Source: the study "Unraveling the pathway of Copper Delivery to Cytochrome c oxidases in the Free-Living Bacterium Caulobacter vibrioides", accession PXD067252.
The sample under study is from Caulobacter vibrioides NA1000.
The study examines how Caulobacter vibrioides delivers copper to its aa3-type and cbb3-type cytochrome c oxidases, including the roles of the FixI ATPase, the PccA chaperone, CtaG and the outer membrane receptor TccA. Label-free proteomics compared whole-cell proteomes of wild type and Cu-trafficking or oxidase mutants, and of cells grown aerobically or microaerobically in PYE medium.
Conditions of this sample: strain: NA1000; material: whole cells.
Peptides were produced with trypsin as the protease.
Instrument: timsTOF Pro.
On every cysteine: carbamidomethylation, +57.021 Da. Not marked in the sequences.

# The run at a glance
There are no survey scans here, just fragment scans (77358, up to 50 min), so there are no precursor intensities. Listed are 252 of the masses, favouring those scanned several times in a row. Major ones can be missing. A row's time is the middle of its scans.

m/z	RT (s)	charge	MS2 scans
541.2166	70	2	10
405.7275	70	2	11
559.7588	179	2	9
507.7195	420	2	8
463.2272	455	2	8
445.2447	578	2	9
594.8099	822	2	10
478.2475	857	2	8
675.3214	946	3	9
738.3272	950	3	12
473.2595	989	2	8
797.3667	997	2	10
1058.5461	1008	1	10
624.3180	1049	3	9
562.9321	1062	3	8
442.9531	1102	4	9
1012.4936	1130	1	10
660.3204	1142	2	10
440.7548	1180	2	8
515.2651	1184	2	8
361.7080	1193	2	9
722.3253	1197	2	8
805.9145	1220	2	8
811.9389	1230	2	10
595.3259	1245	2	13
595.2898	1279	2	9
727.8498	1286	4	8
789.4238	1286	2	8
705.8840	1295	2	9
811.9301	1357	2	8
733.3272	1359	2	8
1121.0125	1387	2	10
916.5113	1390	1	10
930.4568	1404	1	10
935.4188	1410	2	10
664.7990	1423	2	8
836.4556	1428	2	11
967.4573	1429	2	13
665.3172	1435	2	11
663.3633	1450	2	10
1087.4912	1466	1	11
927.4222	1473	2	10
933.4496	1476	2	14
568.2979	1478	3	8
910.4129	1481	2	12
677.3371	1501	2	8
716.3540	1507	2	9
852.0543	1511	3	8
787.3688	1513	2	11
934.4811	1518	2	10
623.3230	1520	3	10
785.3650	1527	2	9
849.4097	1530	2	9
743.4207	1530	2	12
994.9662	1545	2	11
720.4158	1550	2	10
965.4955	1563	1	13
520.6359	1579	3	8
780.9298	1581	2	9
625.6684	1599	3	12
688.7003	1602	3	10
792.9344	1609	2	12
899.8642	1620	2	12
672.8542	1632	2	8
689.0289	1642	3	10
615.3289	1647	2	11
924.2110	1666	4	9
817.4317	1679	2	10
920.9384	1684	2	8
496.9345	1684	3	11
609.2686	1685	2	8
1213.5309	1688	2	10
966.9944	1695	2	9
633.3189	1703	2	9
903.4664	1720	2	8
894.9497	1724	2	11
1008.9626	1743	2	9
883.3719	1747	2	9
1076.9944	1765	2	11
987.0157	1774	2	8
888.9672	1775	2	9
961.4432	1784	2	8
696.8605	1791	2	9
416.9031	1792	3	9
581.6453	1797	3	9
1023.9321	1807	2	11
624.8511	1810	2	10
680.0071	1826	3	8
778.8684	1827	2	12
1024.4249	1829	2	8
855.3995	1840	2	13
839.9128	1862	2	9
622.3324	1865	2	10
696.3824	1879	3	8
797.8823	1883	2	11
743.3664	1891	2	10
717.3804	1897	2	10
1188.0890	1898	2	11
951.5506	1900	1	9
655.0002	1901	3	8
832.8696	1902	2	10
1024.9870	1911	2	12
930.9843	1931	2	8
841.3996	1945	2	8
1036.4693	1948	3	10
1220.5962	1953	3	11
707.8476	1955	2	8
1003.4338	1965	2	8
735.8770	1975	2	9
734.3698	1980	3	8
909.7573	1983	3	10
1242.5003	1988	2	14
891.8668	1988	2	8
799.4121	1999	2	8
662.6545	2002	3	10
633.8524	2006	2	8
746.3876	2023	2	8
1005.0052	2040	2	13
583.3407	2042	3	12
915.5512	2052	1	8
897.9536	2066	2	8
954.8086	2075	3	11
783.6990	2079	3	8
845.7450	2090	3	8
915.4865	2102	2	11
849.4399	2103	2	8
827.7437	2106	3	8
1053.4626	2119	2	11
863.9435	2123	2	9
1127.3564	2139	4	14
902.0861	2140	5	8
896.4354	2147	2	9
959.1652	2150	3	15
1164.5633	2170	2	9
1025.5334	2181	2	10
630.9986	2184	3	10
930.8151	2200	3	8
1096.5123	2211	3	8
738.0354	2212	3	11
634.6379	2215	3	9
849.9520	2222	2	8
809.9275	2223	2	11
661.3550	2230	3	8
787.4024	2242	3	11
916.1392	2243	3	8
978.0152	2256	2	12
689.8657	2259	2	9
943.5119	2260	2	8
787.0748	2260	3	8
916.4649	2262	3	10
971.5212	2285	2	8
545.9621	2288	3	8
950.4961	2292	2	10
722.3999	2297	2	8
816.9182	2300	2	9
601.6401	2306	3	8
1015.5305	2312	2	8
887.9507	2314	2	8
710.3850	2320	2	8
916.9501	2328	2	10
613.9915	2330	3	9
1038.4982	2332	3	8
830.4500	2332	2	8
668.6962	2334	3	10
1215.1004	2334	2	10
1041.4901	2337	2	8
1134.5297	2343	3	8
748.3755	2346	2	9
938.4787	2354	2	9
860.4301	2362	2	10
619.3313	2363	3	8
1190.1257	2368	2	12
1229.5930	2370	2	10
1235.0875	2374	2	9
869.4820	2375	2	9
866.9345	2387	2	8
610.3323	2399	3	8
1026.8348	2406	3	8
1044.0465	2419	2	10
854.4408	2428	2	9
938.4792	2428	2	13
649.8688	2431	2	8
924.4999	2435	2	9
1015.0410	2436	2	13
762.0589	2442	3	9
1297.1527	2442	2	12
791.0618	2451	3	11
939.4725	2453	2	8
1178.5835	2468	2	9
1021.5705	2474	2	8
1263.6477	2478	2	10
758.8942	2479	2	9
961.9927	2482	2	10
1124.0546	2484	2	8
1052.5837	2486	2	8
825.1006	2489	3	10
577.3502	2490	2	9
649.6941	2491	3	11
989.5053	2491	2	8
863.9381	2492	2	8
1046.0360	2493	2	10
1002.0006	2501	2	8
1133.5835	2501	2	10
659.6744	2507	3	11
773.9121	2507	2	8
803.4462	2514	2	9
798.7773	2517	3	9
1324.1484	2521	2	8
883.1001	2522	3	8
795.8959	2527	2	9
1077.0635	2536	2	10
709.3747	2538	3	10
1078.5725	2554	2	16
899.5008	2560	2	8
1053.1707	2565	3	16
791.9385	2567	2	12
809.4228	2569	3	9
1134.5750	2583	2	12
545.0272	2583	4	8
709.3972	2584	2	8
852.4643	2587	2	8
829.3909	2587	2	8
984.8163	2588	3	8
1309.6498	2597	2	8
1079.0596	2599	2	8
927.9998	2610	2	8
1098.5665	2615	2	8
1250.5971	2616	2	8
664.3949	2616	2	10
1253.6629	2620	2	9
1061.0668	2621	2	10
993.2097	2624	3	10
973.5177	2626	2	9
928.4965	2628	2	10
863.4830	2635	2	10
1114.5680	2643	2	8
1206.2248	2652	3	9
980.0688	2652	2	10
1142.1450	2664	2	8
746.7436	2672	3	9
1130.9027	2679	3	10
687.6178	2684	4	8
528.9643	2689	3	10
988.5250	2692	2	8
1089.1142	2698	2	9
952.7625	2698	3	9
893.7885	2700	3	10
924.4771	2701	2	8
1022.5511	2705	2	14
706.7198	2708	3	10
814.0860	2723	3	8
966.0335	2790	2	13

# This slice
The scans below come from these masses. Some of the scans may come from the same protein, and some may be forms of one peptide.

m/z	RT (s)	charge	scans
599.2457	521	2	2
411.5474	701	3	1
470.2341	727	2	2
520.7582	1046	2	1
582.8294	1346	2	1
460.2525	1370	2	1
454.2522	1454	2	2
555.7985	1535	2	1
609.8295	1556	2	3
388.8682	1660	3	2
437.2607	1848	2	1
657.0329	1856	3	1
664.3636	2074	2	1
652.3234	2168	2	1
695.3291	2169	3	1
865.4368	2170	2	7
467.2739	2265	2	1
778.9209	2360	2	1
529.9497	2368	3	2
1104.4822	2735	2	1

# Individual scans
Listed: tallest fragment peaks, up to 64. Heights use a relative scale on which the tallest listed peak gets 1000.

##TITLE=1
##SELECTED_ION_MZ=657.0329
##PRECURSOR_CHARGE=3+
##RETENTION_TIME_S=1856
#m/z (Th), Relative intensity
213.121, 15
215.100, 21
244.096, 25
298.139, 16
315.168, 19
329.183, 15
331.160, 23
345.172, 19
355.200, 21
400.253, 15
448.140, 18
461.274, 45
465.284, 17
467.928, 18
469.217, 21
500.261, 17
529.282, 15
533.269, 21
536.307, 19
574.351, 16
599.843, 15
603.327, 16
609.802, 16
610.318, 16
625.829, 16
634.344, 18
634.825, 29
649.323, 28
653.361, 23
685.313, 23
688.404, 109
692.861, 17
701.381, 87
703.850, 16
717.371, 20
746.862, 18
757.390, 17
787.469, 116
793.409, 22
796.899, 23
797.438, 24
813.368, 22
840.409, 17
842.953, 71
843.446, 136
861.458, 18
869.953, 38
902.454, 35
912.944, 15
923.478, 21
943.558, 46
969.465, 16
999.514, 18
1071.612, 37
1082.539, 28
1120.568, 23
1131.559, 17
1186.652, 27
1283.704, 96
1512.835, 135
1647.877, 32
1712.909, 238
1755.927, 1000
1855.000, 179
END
What each peak is: nothing assigned
Ranking: not identified
Part of the spectrum fits: LVAGDTKPDQGVVNIGASVK/3 at m/z 656.70, with y5 461.27, y7 688.40, y8 787.47, y10 943.56, y11 1071.61, y13 1283.70, y15 1512.84, y18 1755.93, y19 1855.00

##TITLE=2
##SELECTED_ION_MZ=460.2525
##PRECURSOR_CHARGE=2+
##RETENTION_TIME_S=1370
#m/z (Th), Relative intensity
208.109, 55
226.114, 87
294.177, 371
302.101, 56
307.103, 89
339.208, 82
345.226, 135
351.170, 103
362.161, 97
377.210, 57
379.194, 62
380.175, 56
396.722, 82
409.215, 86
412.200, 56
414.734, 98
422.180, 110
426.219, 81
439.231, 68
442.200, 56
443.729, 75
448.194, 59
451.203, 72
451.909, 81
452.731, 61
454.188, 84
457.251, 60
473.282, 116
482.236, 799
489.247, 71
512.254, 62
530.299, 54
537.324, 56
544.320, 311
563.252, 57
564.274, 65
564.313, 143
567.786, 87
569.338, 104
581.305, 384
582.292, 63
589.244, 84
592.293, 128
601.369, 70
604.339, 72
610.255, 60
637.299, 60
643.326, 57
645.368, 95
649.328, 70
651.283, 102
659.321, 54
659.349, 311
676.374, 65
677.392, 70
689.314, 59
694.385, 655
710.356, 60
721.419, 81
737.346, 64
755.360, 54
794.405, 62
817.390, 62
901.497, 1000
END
What each peak is: y4 482.24, y5 +V 581.31, y6 +L 694.39, b2 +QP 226.11, b3 +L 339.21, y5-NH3 564.27, y6-H2O 676.37, b2-H2O 208.11, b6-H2O 564.31
Ranking:
1. QPLVGSYR, highly likely, 90%
From: Glutathione hydrolase proenzyme (CCNA_01035, A0A0H3C5B7)

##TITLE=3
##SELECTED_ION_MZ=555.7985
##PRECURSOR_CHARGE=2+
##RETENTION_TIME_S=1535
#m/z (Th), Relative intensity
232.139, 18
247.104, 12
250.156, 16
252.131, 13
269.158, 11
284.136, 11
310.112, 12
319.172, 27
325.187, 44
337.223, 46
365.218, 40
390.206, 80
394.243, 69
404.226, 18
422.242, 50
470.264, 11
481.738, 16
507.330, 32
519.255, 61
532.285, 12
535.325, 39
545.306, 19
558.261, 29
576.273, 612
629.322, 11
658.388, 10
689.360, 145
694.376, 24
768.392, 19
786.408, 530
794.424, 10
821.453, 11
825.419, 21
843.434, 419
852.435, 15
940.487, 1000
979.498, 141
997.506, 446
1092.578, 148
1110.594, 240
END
What each peak is: y2 +GR 232.14, y3 +S 319.17, y4 +A 390.21, y5 +E 519.26, y6 +G 576.27, y7 +I 689.36, y8 +P 786.41, y9 +G 843.43, y10 +P 940.49, y11 +G 997.51, b4 325.19, b5 +P 422.24, b6 +I 535.33, y6-H2O 558.26, y8-H2O 768.39, y9-H2O 825.42, y11-H2O 979.50, b3-H2O 250.16, b5-H2O 404.23, a5 394.24, a6 507.33, parent 1110.59, PGPI internal 365.22
Ranking:
1. LGPGPIGEASGR, highly likely, 95%
From: Pantothenate synthetase (panC, Q9A6C8)

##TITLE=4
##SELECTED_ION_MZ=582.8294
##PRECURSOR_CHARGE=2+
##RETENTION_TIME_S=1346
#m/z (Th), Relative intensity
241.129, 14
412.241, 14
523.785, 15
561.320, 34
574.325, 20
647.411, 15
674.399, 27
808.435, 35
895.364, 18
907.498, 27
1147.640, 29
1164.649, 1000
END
What each peak is: y8 808.44, y9 +V 907.50, b6 674.40, y10-NH3^2 523.79, b2-NH3 241.13, parent-NH3^2 574.33, parent 1164.65
Ranking:
1. TRVAFVTGGTR, highly likely, 90%
From: Acetoacetyl-CoA reductase (CCNA_00545, A0A0H3C629)

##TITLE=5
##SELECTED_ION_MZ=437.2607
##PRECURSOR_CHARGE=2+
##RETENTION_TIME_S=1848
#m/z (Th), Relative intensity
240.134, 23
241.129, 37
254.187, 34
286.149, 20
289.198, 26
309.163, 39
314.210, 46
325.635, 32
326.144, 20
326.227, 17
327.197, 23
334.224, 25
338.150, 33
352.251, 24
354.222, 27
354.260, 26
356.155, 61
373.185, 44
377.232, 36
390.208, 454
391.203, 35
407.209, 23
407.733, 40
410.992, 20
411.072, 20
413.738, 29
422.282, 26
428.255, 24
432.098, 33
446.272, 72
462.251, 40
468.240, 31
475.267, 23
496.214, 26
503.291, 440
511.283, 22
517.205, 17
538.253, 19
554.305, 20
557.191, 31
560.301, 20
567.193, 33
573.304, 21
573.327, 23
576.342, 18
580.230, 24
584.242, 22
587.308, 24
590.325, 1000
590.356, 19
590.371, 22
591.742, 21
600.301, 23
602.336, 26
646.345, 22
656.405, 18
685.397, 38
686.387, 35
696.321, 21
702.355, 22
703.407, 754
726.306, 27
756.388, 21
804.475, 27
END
What each peak is: y3 +SQR 390.21, y4 +I 503.29, y5 +S 590.33, y6 +L 703.41, y2-NH3 286.15, y3-NH3 373.19, y5-NH3 573.30, y6-H2O 685.40, y6-NH3 686.39, parent-H2O^2 428.26, LLS internal 314.21
Ranking:
1. GLLSISQR, almost certain, 99%
From: FtsB-related septum formation initiator (ftsB, A0A0H3C891)

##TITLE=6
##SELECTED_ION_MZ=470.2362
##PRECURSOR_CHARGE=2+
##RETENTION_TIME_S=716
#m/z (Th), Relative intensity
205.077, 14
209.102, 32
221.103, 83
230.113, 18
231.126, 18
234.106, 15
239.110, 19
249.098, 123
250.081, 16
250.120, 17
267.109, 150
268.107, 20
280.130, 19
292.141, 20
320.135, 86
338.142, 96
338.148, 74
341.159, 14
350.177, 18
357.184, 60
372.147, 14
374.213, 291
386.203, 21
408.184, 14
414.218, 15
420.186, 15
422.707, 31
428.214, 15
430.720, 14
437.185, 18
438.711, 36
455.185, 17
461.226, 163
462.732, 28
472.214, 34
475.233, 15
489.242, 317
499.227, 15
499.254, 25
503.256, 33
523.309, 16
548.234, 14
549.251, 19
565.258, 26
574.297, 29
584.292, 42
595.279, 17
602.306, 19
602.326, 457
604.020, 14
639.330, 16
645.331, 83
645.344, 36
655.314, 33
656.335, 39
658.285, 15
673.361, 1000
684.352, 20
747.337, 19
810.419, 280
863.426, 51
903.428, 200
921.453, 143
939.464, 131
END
What each peak is: y3 +QAR 374.21, y4 +D 489.24, y5 +L 602.33, y6 +A 673.36, y7 +H 810.42, b2 +EH 267.11, b3 +A 338.15, y3-NH3 357.18, y4-NH3 472.21, y6-NH3 656.34, b2-H2O 249.10, b3-H2O 320.14, b7-H2O 747.34, a2 239.11, parent-H2O^2 461.23, parent 939.46, HA internal 209.10, ALDQ internal 428.21
Ranking:
1. EHALDQAR, almost certain, 99%
From: Histidine protein kinase DivJ (divJ, Q03228)

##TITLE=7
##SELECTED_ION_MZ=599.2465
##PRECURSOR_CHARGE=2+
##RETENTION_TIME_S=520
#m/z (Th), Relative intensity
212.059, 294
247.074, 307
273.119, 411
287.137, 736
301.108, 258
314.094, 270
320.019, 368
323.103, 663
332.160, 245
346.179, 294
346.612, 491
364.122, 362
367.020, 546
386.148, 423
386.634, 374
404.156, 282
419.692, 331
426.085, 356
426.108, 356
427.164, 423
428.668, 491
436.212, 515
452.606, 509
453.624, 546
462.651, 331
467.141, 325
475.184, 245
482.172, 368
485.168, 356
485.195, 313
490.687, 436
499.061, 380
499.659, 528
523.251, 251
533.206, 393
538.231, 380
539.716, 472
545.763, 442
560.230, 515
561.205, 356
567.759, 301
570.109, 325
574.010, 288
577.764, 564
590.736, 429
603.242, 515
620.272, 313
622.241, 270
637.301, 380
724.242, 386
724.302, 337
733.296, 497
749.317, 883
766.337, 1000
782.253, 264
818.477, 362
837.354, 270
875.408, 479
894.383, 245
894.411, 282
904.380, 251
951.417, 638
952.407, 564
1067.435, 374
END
What each peak is: y4 436.21, y5 +S 523.25, y6 +N 637.30, y7 +E 766.34, y8 +A 837.35, y9 +G 894.38, y10 +G 951.42, b2 +MD 247.07, b6 561.21, y3-NH3 332.16, y6-NH3 620.27, y7-NH3 749.32, a6 533.21, parent-NH3^2 590.74
Ranking:
1. MDGGAENSSSSR, almost certain, 99%
From: Thioesterase superfamily protein (CCNA_02169, A0A0H3CA05)

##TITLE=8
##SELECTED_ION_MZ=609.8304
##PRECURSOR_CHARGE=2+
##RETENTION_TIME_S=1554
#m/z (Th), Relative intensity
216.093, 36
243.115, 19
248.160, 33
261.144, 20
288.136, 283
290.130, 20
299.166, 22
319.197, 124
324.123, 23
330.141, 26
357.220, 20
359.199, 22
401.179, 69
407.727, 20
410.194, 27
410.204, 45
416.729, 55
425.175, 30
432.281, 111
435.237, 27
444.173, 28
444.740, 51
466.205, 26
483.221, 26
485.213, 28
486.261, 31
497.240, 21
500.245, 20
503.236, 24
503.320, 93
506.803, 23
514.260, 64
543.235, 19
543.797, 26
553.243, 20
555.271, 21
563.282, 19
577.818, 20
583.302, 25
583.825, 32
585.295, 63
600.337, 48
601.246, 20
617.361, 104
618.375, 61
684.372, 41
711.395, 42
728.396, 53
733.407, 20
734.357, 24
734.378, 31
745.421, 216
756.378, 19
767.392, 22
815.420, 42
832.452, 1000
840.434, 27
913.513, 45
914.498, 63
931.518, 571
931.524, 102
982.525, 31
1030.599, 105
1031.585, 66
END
What each peak is: y2 +TK 248.16, y3 +A 319.20, y4 +I 432.28, y5 +A 503.32, y6 +N 617.36, y7 +Q 745.42, y8 +S 832.45, y8^2 416.73, y9 +V 931.52, b3 +GMV 288.14, y6-NH3 600.34, y7-NH3 728.40, y8-NH3 815.42, y8-H2O^2 407.73, y9-H2O 913.51, y9-NH3 914.50, SQN internal 330.14, SQNA internal 401.18
Ranking:
1. GMVVSQNAIATK, almost certain, 99%
From: Glutathione hydrolase proenzyme (CCNA_01035, A0A0H3C5B7)

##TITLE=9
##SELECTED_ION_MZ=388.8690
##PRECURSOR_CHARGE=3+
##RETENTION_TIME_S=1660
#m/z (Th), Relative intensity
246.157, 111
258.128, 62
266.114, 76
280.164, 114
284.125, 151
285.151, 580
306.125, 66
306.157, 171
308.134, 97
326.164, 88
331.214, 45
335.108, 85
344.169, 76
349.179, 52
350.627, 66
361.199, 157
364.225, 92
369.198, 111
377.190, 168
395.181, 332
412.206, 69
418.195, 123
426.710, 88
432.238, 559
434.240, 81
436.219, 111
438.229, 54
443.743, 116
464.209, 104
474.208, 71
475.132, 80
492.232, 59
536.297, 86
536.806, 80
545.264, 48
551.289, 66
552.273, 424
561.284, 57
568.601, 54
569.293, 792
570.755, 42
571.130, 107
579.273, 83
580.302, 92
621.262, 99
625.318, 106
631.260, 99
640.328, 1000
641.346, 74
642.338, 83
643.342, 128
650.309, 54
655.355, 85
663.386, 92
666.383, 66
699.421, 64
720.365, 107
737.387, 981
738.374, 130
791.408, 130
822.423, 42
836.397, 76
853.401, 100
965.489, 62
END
What each peak is: y2 +WR 361.20, y3 +A 432.24, y4 +H 569.29, y4^2 285.15, y5 +A 640.33, y6 +P 737.39, y6^2 369.20, y7^2 +D 426.71, y8 +L 965.49, y2-NH3 344.17, y4-H2O 551.29, y4-NH3 552.27, y6-NH3 720.37, y7-NH3^2 418.20, DPA internal 284.13, PAH internal 306.16, HAW internal 395.18
Ranking:
1. AAGLDPAHAWR, almost certain, 99%
From: Histidine protein kinase DivJ (divJ, Q03228)

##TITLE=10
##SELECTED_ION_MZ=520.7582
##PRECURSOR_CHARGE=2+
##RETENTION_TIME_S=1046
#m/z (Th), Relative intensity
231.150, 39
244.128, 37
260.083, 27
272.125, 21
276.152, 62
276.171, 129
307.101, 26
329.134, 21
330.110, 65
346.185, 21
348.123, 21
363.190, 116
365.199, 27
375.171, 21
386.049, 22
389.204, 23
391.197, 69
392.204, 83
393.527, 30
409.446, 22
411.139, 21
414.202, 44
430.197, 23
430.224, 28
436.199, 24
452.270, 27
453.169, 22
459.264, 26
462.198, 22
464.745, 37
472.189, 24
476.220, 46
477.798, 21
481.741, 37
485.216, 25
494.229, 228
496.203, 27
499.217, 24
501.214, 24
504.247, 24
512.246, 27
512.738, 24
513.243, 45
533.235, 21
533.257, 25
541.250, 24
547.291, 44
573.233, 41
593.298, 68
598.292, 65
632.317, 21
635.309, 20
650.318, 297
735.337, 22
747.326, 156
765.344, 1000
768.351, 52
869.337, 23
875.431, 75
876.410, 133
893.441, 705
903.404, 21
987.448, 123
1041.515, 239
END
What each peak is: y2 +EK 276.15, y3 +S 363.19, y4 +M 494.23, y5 +V 593.30, y6 +G 650.32, y7 +D 765.34, y8 +K 893.44, b2 +FK 276.17, b3 +D 391.20, b5 +GV 547.29, y4-H2O 476.22, y6-H2O 632.32, y7-H2O 747.33, y8-H2O 875.43, y8-NH3 876.41, parent-NH3^2 512.25, KD internal 244.13, DGV internal 272.13, MSE-H2O internal 330.11, MSE internal 348.12, GVMS internal 375.17
Ranking:
1. FKDGVMSEK, almost certain, 99%
From: Peptidoglycan binding domain/FecR protein (CCNA_03435, A0A0H3CEX3)

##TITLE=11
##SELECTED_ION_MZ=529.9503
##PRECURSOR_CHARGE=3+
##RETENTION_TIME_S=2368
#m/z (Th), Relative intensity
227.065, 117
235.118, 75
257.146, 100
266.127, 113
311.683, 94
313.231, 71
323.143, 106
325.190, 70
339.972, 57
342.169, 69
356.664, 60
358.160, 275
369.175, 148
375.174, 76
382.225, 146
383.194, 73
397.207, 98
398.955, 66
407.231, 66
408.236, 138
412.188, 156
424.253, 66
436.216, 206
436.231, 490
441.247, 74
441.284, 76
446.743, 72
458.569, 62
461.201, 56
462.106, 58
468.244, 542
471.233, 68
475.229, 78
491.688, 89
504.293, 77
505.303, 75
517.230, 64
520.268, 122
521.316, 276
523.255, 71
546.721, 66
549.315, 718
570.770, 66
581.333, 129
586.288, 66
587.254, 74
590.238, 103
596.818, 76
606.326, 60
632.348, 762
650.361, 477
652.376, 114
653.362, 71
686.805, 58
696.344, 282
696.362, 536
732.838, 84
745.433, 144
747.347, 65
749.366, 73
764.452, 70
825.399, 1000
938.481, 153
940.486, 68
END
What each peak is: y3 +SYK 397.21, y4 +A 468.24, y5 +L 581.33, y6 +D 696.36, y7 +E 825.40, y8 +L 938.48, y9^2 +T 520.27, b3 +AHG 266.13, b4 +G 323.14, b5 +L 436.23, b6 +I 549.32, b7 +T 650.36, b8^2 +L 382.23, b9^2 +E 446.74, y12-NH3^2 653.36, b7-H2O 632.35, b8-H2O 745.43, a5 408.24, a6 521.32, LED internal 358.16
Ranking:
1. AHGGLITLEDLASYK, almost certain, 99%
From: Glutathione hydrolase proenzyme (CCNA_01035, A0A0H3C5B7)

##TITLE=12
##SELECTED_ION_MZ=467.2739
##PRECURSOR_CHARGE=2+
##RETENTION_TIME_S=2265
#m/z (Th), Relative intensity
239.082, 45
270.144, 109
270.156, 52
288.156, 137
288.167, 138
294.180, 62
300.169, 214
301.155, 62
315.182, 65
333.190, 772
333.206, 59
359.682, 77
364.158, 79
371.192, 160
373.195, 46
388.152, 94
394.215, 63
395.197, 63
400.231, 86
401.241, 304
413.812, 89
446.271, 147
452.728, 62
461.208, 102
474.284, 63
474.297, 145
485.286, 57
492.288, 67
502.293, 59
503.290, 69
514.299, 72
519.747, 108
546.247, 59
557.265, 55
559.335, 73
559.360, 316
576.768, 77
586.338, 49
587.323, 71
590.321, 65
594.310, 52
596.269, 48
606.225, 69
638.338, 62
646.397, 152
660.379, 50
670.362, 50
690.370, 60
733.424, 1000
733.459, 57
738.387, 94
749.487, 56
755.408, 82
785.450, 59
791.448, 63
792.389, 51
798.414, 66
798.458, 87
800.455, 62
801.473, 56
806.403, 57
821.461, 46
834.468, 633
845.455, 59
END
What each peak is: nothing assigned
Ranking: unidentified

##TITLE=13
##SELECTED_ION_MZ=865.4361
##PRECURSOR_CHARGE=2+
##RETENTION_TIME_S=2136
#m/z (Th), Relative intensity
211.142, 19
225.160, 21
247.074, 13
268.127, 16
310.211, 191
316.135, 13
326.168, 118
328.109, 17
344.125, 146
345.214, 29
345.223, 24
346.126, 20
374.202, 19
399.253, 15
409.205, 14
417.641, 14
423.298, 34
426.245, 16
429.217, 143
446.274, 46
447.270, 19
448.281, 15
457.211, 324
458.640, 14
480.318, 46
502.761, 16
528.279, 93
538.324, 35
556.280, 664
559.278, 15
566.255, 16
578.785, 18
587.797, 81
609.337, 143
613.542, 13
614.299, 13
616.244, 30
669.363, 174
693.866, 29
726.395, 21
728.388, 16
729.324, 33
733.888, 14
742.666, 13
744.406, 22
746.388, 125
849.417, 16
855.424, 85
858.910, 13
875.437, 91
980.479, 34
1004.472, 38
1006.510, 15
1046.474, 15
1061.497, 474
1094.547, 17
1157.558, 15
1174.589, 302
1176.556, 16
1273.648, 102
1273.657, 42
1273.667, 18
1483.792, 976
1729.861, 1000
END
What each peak is: nothing assigned
Ranking: no peptide assigned

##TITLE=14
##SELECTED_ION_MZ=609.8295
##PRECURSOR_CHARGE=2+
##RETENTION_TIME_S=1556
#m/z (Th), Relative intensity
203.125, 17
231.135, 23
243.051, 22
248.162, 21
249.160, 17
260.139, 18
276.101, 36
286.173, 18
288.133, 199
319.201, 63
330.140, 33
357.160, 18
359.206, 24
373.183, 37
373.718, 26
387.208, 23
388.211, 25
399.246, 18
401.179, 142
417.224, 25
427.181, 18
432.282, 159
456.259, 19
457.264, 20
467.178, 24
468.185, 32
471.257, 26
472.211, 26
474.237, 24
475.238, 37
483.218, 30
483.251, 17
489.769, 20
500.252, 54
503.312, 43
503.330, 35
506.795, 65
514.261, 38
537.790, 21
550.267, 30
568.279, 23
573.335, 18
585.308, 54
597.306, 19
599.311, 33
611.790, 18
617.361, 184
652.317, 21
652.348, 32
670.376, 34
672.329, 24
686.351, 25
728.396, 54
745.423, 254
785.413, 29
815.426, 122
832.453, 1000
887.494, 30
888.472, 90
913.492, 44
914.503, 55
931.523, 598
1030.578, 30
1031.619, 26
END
Same precursor as scan 8 and at about the same time. The peaks in common include scan 8's y2, y3, y4, y5, y6, y7, y8 and y9.
What each peak is: y2 +TK 248.16, y3 +A 319.20, y4 +I 432.28, y5 +A 503.31, y6 +N 617.36, y7 +Q 745.42, y8 +S 832.45, y9 +V 931.52, y10 +V 1030.58, b3 +GMV 288.13, b4 +V 387.21, b5 +S 474.24, y2-NH3 231.14, y7-NH3 728.40, y8-NH3 815.43, y9-H2O 913.49, y9-NH3 914.50, y9-H2O^2 457.26, y10-H2O^2 506.80, a3 260.14, SQN internal 330.14, SQNA internal 401.18
Ranking:
1. GMVVSQNAIATK, almost certain, 99%
From: Glutathione hydrolase proenzyme (CCNA_01035, A0A0H3C5B7)

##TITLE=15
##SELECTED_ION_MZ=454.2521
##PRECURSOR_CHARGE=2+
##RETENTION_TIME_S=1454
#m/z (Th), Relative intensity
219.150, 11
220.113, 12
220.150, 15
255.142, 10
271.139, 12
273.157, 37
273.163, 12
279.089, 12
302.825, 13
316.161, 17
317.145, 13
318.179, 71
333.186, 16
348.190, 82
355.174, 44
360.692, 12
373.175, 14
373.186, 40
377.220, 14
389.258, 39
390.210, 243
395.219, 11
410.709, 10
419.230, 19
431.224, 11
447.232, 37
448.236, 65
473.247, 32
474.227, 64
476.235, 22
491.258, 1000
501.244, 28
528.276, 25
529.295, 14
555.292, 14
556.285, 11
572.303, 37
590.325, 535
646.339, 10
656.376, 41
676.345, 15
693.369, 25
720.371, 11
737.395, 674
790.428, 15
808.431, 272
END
What each peak is: y3 +GTR 333.19, y4 +G 390.21, y5 +T 491.26, y6 +V 590.33, y7 +F 737.40, y8 +A 808.43, b3 +VAF 318.18, y3-NH3 316.16, y4-NH3 373.19, y5-H2O 473.25, y5-NH3 474.23, y7-NH3 720.37, y7-NH3^2 360.69, y8-H2O 790.43, TGGT internal 317.15, FVT internal 348.19, AFVT internal 419.23
Ranking:
1. VAFVTGGTR, almost certain, 99%
From: Acetoacetyl-CoA reductase (CCNA_00545, A0A0H3C629)

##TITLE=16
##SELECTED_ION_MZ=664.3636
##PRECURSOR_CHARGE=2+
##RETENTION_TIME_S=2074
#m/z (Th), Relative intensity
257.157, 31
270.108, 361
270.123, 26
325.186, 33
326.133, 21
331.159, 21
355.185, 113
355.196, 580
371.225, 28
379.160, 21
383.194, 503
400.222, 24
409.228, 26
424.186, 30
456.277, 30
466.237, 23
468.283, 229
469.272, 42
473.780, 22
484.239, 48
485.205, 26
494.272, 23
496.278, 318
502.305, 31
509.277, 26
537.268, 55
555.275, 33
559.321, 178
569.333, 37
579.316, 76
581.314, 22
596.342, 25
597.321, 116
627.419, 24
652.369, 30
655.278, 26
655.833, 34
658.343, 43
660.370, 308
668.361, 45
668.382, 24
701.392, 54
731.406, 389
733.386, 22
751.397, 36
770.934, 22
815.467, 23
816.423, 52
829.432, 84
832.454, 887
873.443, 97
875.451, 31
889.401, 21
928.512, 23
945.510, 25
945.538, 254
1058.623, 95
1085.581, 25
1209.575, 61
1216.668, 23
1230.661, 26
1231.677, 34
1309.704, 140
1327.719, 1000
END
What each peak is: y5 559.32, y6 +T 660.37, y7 +A 731.41, y8 +T 832.45, y9 +I 945.54, y10 +L 1058.62, y12 +GD 1230.66, b3 +PGD 270.11, b4 +L 383.19, b5 +I 496.28, b6 +T 597.32, b7 +A 668.36, y9-NH3 928.51, b6-H2O 579.32, b8-H2O 751.40, a4 355.20, a5 468.28, a6 569.33, parent 1327.72, TATG internal 331.16
Ranking:
1. PGDLITATGEVVR, almost certain, 99%
From: Thioesterase superfamily protein (CCNA_02169, A0A0H3CA05)

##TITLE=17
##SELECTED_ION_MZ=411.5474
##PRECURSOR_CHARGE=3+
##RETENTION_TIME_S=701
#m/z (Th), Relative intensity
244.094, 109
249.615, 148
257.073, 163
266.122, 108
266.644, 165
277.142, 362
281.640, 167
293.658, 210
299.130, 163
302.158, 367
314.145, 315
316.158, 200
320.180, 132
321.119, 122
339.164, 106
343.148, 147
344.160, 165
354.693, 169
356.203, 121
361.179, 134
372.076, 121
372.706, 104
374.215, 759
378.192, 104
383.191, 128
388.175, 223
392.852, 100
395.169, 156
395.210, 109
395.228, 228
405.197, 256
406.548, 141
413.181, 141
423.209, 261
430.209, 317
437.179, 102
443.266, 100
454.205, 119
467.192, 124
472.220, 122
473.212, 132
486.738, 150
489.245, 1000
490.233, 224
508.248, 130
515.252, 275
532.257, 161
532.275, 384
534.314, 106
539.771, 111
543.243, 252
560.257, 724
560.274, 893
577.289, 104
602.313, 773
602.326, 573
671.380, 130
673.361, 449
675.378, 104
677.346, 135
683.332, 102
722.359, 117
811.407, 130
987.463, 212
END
Against scan 6, this peptide measures about 293.16 Da heavier. Shared peaks include scan 6's y3, y4, y5 and y6. Shifted by that mass: scan 6's b2 to 560.27 (b4 here).
What each peak is: y3 +QAR 374.22, y4 +D 489.25, y5 +L 602.33, y6 +A 673.36, b3 +HRE 423.21, b4 +H 560.27, b5^2 +A 316.16, b6^2 +L 372.71, b7^2 +D 430.21, b8 +Q 987.46, y3-H2O 356.20, y4-NH3 472.22, y9-NH3^2 539.77, b2-NH3 277.14, b3-H2O 405.20, b4-NH3 543.24, a3 395.21, a4 532.28, DQ internal 244.09
Ranking:
1. HREHALDQAR, almost certain, 99%
From: Histidine protein kinase DivJ (divJ, Q03228)

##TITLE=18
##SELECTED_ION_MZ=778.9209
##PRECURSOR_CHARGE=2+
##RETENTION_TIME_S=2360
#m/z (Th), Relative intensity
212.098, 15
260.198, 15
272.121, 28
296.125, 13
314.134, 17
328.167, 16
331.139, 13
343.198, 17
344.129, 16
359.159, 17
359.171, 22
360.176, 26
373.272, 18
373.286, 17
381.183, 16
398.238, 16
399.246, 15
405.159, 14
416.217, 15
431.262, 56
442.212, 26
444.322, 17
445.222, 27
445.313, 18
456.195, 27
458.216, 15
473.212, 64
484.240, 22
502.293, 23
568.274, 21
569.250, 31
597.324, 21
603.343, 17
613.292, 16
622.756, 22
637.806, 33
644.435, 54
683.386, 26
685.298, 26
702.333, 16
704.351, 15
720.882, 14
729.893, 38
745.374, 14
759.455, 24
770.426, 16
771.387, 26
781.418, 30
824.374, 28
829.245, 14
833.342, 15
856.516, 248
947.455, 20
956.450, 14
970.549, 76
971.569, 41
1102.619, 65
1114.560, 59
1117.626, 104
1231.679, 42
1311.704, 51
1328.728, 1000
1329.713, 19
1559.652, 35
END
What each peak is: y2 +LK 260.20, y3 +I 373.29, y4 +A 444.32, y6 +TV 644.44, y7 +D 759.46, y8 +P 856.52, y9 +N 970.55, y10 +F 1117.63, y11 +N 1231.68, y12 +P 1328.73, y12-NH3 1311.70, y13-NH3^2 720.88, PDT-H2O internal 296.13, PDT internal 314.13, PNF internal 359.17, PNFN internal 473.21, PDTVA internal 484.24, PDTVAI internal 597.32, PNFNPD internal 685.30
Ranking:
1. VEPNFNPDTVAILK, almost certain, 99%
From: Glutathione hydrolase proenzyme (CCNA_01035, A0A0H3C5B7)

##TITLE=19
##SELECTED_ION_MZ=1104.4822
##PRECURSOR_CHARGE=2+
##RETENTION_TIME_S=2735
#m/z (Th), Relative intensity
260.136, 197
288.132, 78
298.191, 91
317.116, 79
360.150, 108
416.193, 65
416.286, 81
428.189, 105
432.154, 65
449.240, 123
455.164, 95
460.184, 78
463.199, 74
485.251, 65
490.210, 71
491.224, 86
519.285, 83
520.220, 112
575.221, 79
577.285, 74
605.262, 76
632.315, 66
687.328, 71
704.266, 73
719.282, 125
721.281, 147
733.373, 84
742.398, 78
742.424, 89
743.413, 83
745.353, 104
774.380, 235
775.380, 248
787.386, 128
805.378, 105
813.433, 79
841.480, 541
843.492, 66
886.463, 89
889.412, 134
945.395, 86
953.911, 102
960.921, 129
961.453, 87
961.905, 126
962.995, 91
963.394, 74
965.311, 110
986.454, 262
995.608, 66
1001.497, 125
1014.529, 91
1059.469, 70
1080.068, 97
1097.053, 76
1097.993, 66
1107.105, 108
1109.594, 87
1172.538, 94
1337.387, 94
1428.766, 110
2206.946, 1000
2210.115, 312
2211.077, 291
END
What each peak is: y3 +YFR 485.25, y4 +F 632.32, y8 1001.50, y12^2 745.35, y16^2 960.92, b2 +TW 288.13, b3 +Q 416.19, b6 +GMD 719.28, b8 +PF 963.39, b8-H2O 945.40, a2 260.14
Ranking:
1. TWQGMDPFEDQSGPFYFR, highly likely, 90%
From: Thioesterase superfamily protein (CCNA_02169, A0A0H3CA05)

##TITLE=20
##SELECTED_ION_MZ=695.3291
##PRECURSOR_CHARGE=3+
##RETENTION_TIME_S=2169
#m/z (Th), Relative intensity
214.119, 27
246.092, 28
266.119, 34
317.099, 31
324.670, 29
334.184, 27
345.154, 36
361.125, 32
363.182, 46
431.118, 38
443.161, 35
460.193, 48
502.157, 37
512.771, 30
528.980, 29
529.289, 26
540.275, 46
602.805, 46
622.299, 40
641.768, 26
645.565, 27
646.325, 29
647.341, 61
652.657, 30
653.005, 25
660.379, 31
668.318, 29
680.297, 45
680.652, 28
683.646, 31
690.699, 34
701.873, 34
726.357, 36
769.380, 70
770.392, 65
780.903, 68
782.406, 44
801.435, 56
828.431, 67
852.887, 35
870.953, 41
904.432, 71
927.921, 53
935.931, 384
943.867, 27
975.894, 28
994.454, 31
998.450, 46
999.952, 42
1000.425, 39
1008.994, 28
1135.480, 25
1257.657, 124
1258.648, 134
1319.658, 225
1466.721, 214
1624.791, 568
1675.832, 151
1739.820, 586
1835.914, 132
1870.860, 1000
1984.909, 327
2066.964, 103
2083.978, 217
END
What each peak is: y3 +GMR 363.18, y7 801.44, y11 1319.66, y12 +F 1466.72, y13^2 +A 769.38, y14 +S 1624.79, y15 +D 1739.82, y16 +M 1870.86, y16^2 935.93, y17 +N 1984.91, b2 +VN 214.12, b3 +M 345.15, b4 +D 460.19, y15-CH4SO 1675.83, b4-NH3 443.16, b15-NH3^2 852.89, parent 2083.98, NM internal 246.09
Ranking:
1. VNMDSAFNM(+15.99)TRPVIEGMR, almost certain, 99%
From: Acetoacetyl-CoA reductase (CCNA_00545, A0A0H3C629)

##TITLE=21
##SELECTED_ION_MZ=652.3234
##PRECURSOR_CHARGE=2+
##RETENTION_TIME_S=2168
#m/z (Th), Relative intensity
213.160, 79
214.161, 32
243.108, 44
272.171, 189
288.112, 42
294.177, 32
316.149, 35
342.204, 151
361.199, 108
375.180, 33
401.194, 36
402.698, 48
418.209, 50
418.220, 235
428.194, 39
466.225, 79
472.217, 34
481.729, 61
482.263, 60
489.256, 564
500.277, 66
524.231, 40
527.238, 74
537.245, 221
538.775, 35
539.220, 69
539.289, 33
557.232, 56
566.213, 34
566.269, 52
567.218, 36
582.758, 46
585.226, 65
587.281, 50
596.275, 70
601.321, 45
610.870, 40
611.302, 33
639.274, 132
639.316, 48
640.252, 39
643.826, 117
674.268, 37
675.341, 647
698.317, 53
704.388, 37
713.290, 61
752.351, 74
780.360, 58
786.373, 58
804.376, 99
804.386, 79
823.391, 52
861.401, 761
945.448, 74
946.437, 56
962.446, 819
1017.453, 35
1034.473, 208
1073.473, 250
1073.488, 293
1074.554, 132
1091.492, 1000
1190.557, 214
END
What each peak is: y2 +WR 361.20, y3 +G 418.22, y4 +A 489.26, y5 +W 675.34, y6 +E 804.38, y6^2 402.70, y7 +G 861.40, y8 +T 962.45, y8^2 481.73, y9 +E 1091.49, y10 +V 1190.56, b2 +LV 213.16, b3 +E 342.20, b5 +TG 500.28, y3-NH3 401.19, y6-H2O 786.37, y9-H2O 1073.47, y9-H2O^2 537.25, y10-NH3^2 587.28, b5-H2O 482.26, b6-H2O 611.30
Ranking:
1. LVETGEWAGWR, almost certain, 99%
From: Thioesterase superfamily protein (CCNA_02169, A0A0H3CA05)

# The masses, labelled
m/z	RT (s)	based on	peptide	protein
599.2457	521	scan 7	MDGGAENSSSSR	Thioesterase superfamily protein (A0A0H3CA05)
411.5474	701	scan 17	HREHALDQAR	divJ
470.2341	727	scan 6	EHALDQAR	divJ
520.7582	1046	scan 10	FKDGVMSEK	Peptidoglycan binding domain/FecR protein (A0A0H3CEX3)
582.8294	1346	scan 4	TRVAFVTGGTR	Acetoacetyl-CoA reductase (A0A0H3C629)
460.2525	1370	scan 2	QPLVGSYR	Glutathione hydrolase proenzyme (A0A0H3C5B7)
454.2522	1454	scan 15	VAFVTGGTR	Acetoacetyl-CoA reductase (A0A0H3C629)
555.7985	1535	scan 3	LGPGPIGEASGR	panC
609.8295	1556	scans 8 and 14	GMVVSQNAIATK	Glutathione hydrolase proenzyme (A0A0H3C5B7)
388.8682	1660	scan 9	AAGLDPAHAWR	divJ
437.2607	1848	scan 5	GLLSISQR	ftsB
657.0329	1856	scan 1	not assigned	-
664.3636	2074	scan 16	PGDLITATGEVVR	Thioesterase superfamily protein (A0A0H3CA05)
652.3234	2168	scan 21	LVETGEWAGWR	Thioesterase superfamily protein (A0A0H3CA05)
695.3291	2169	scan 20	VNMDSAFNM(+15.99)TRPVIEGMR	Acetoacetyl-CoA reductase (A0A0H3C629)
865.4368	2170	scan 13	not assigned	-
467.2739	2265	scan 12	not assigned	-
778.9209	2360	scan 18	VEPNFNPDTVAILK	Glutathione hydrolase proenzyme (A0A0H3C5B7)
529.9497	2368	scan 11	AHGGLITLEDLASYK	Glutathione hydrolase proenzyme (A0A0H3C5B7)
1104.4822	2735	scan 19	TWQGMDPFEDQSGPFYFR	Thioesterase superfamily protein (A0A0H3CA05)

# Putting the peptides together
- Scans 2, 8, 11, 14 and 18: 4 peptides of Glutathione hydrolase proenzyme (CCNA_01035, A0A0H3C5B7). These scans cover residues 100-111, 309-323, 328-335 and 576-589 of its 630 residues.
- Scans 4, 15 and 20: 3 peptides of Acetoacetyl-CoA reductase (CCNA_00545, A0A0H3C629). These scans cover residues 2-12 and 105-122 of its 240 residues.
- Scans 6, 9 and 17: 3 peptides of Histidine protein kinase DivJ (divJ, Q03228). These scans cover residues 29-39 and 310-319 of its 597 residues.
- Scans 7, 16, 19 and 21: 4 peptides of Thioesterase superfamily protein (CCNA_02169, A0A0H3CA05). These scans cover residues 1-41 and 106-118 of its 150 residues.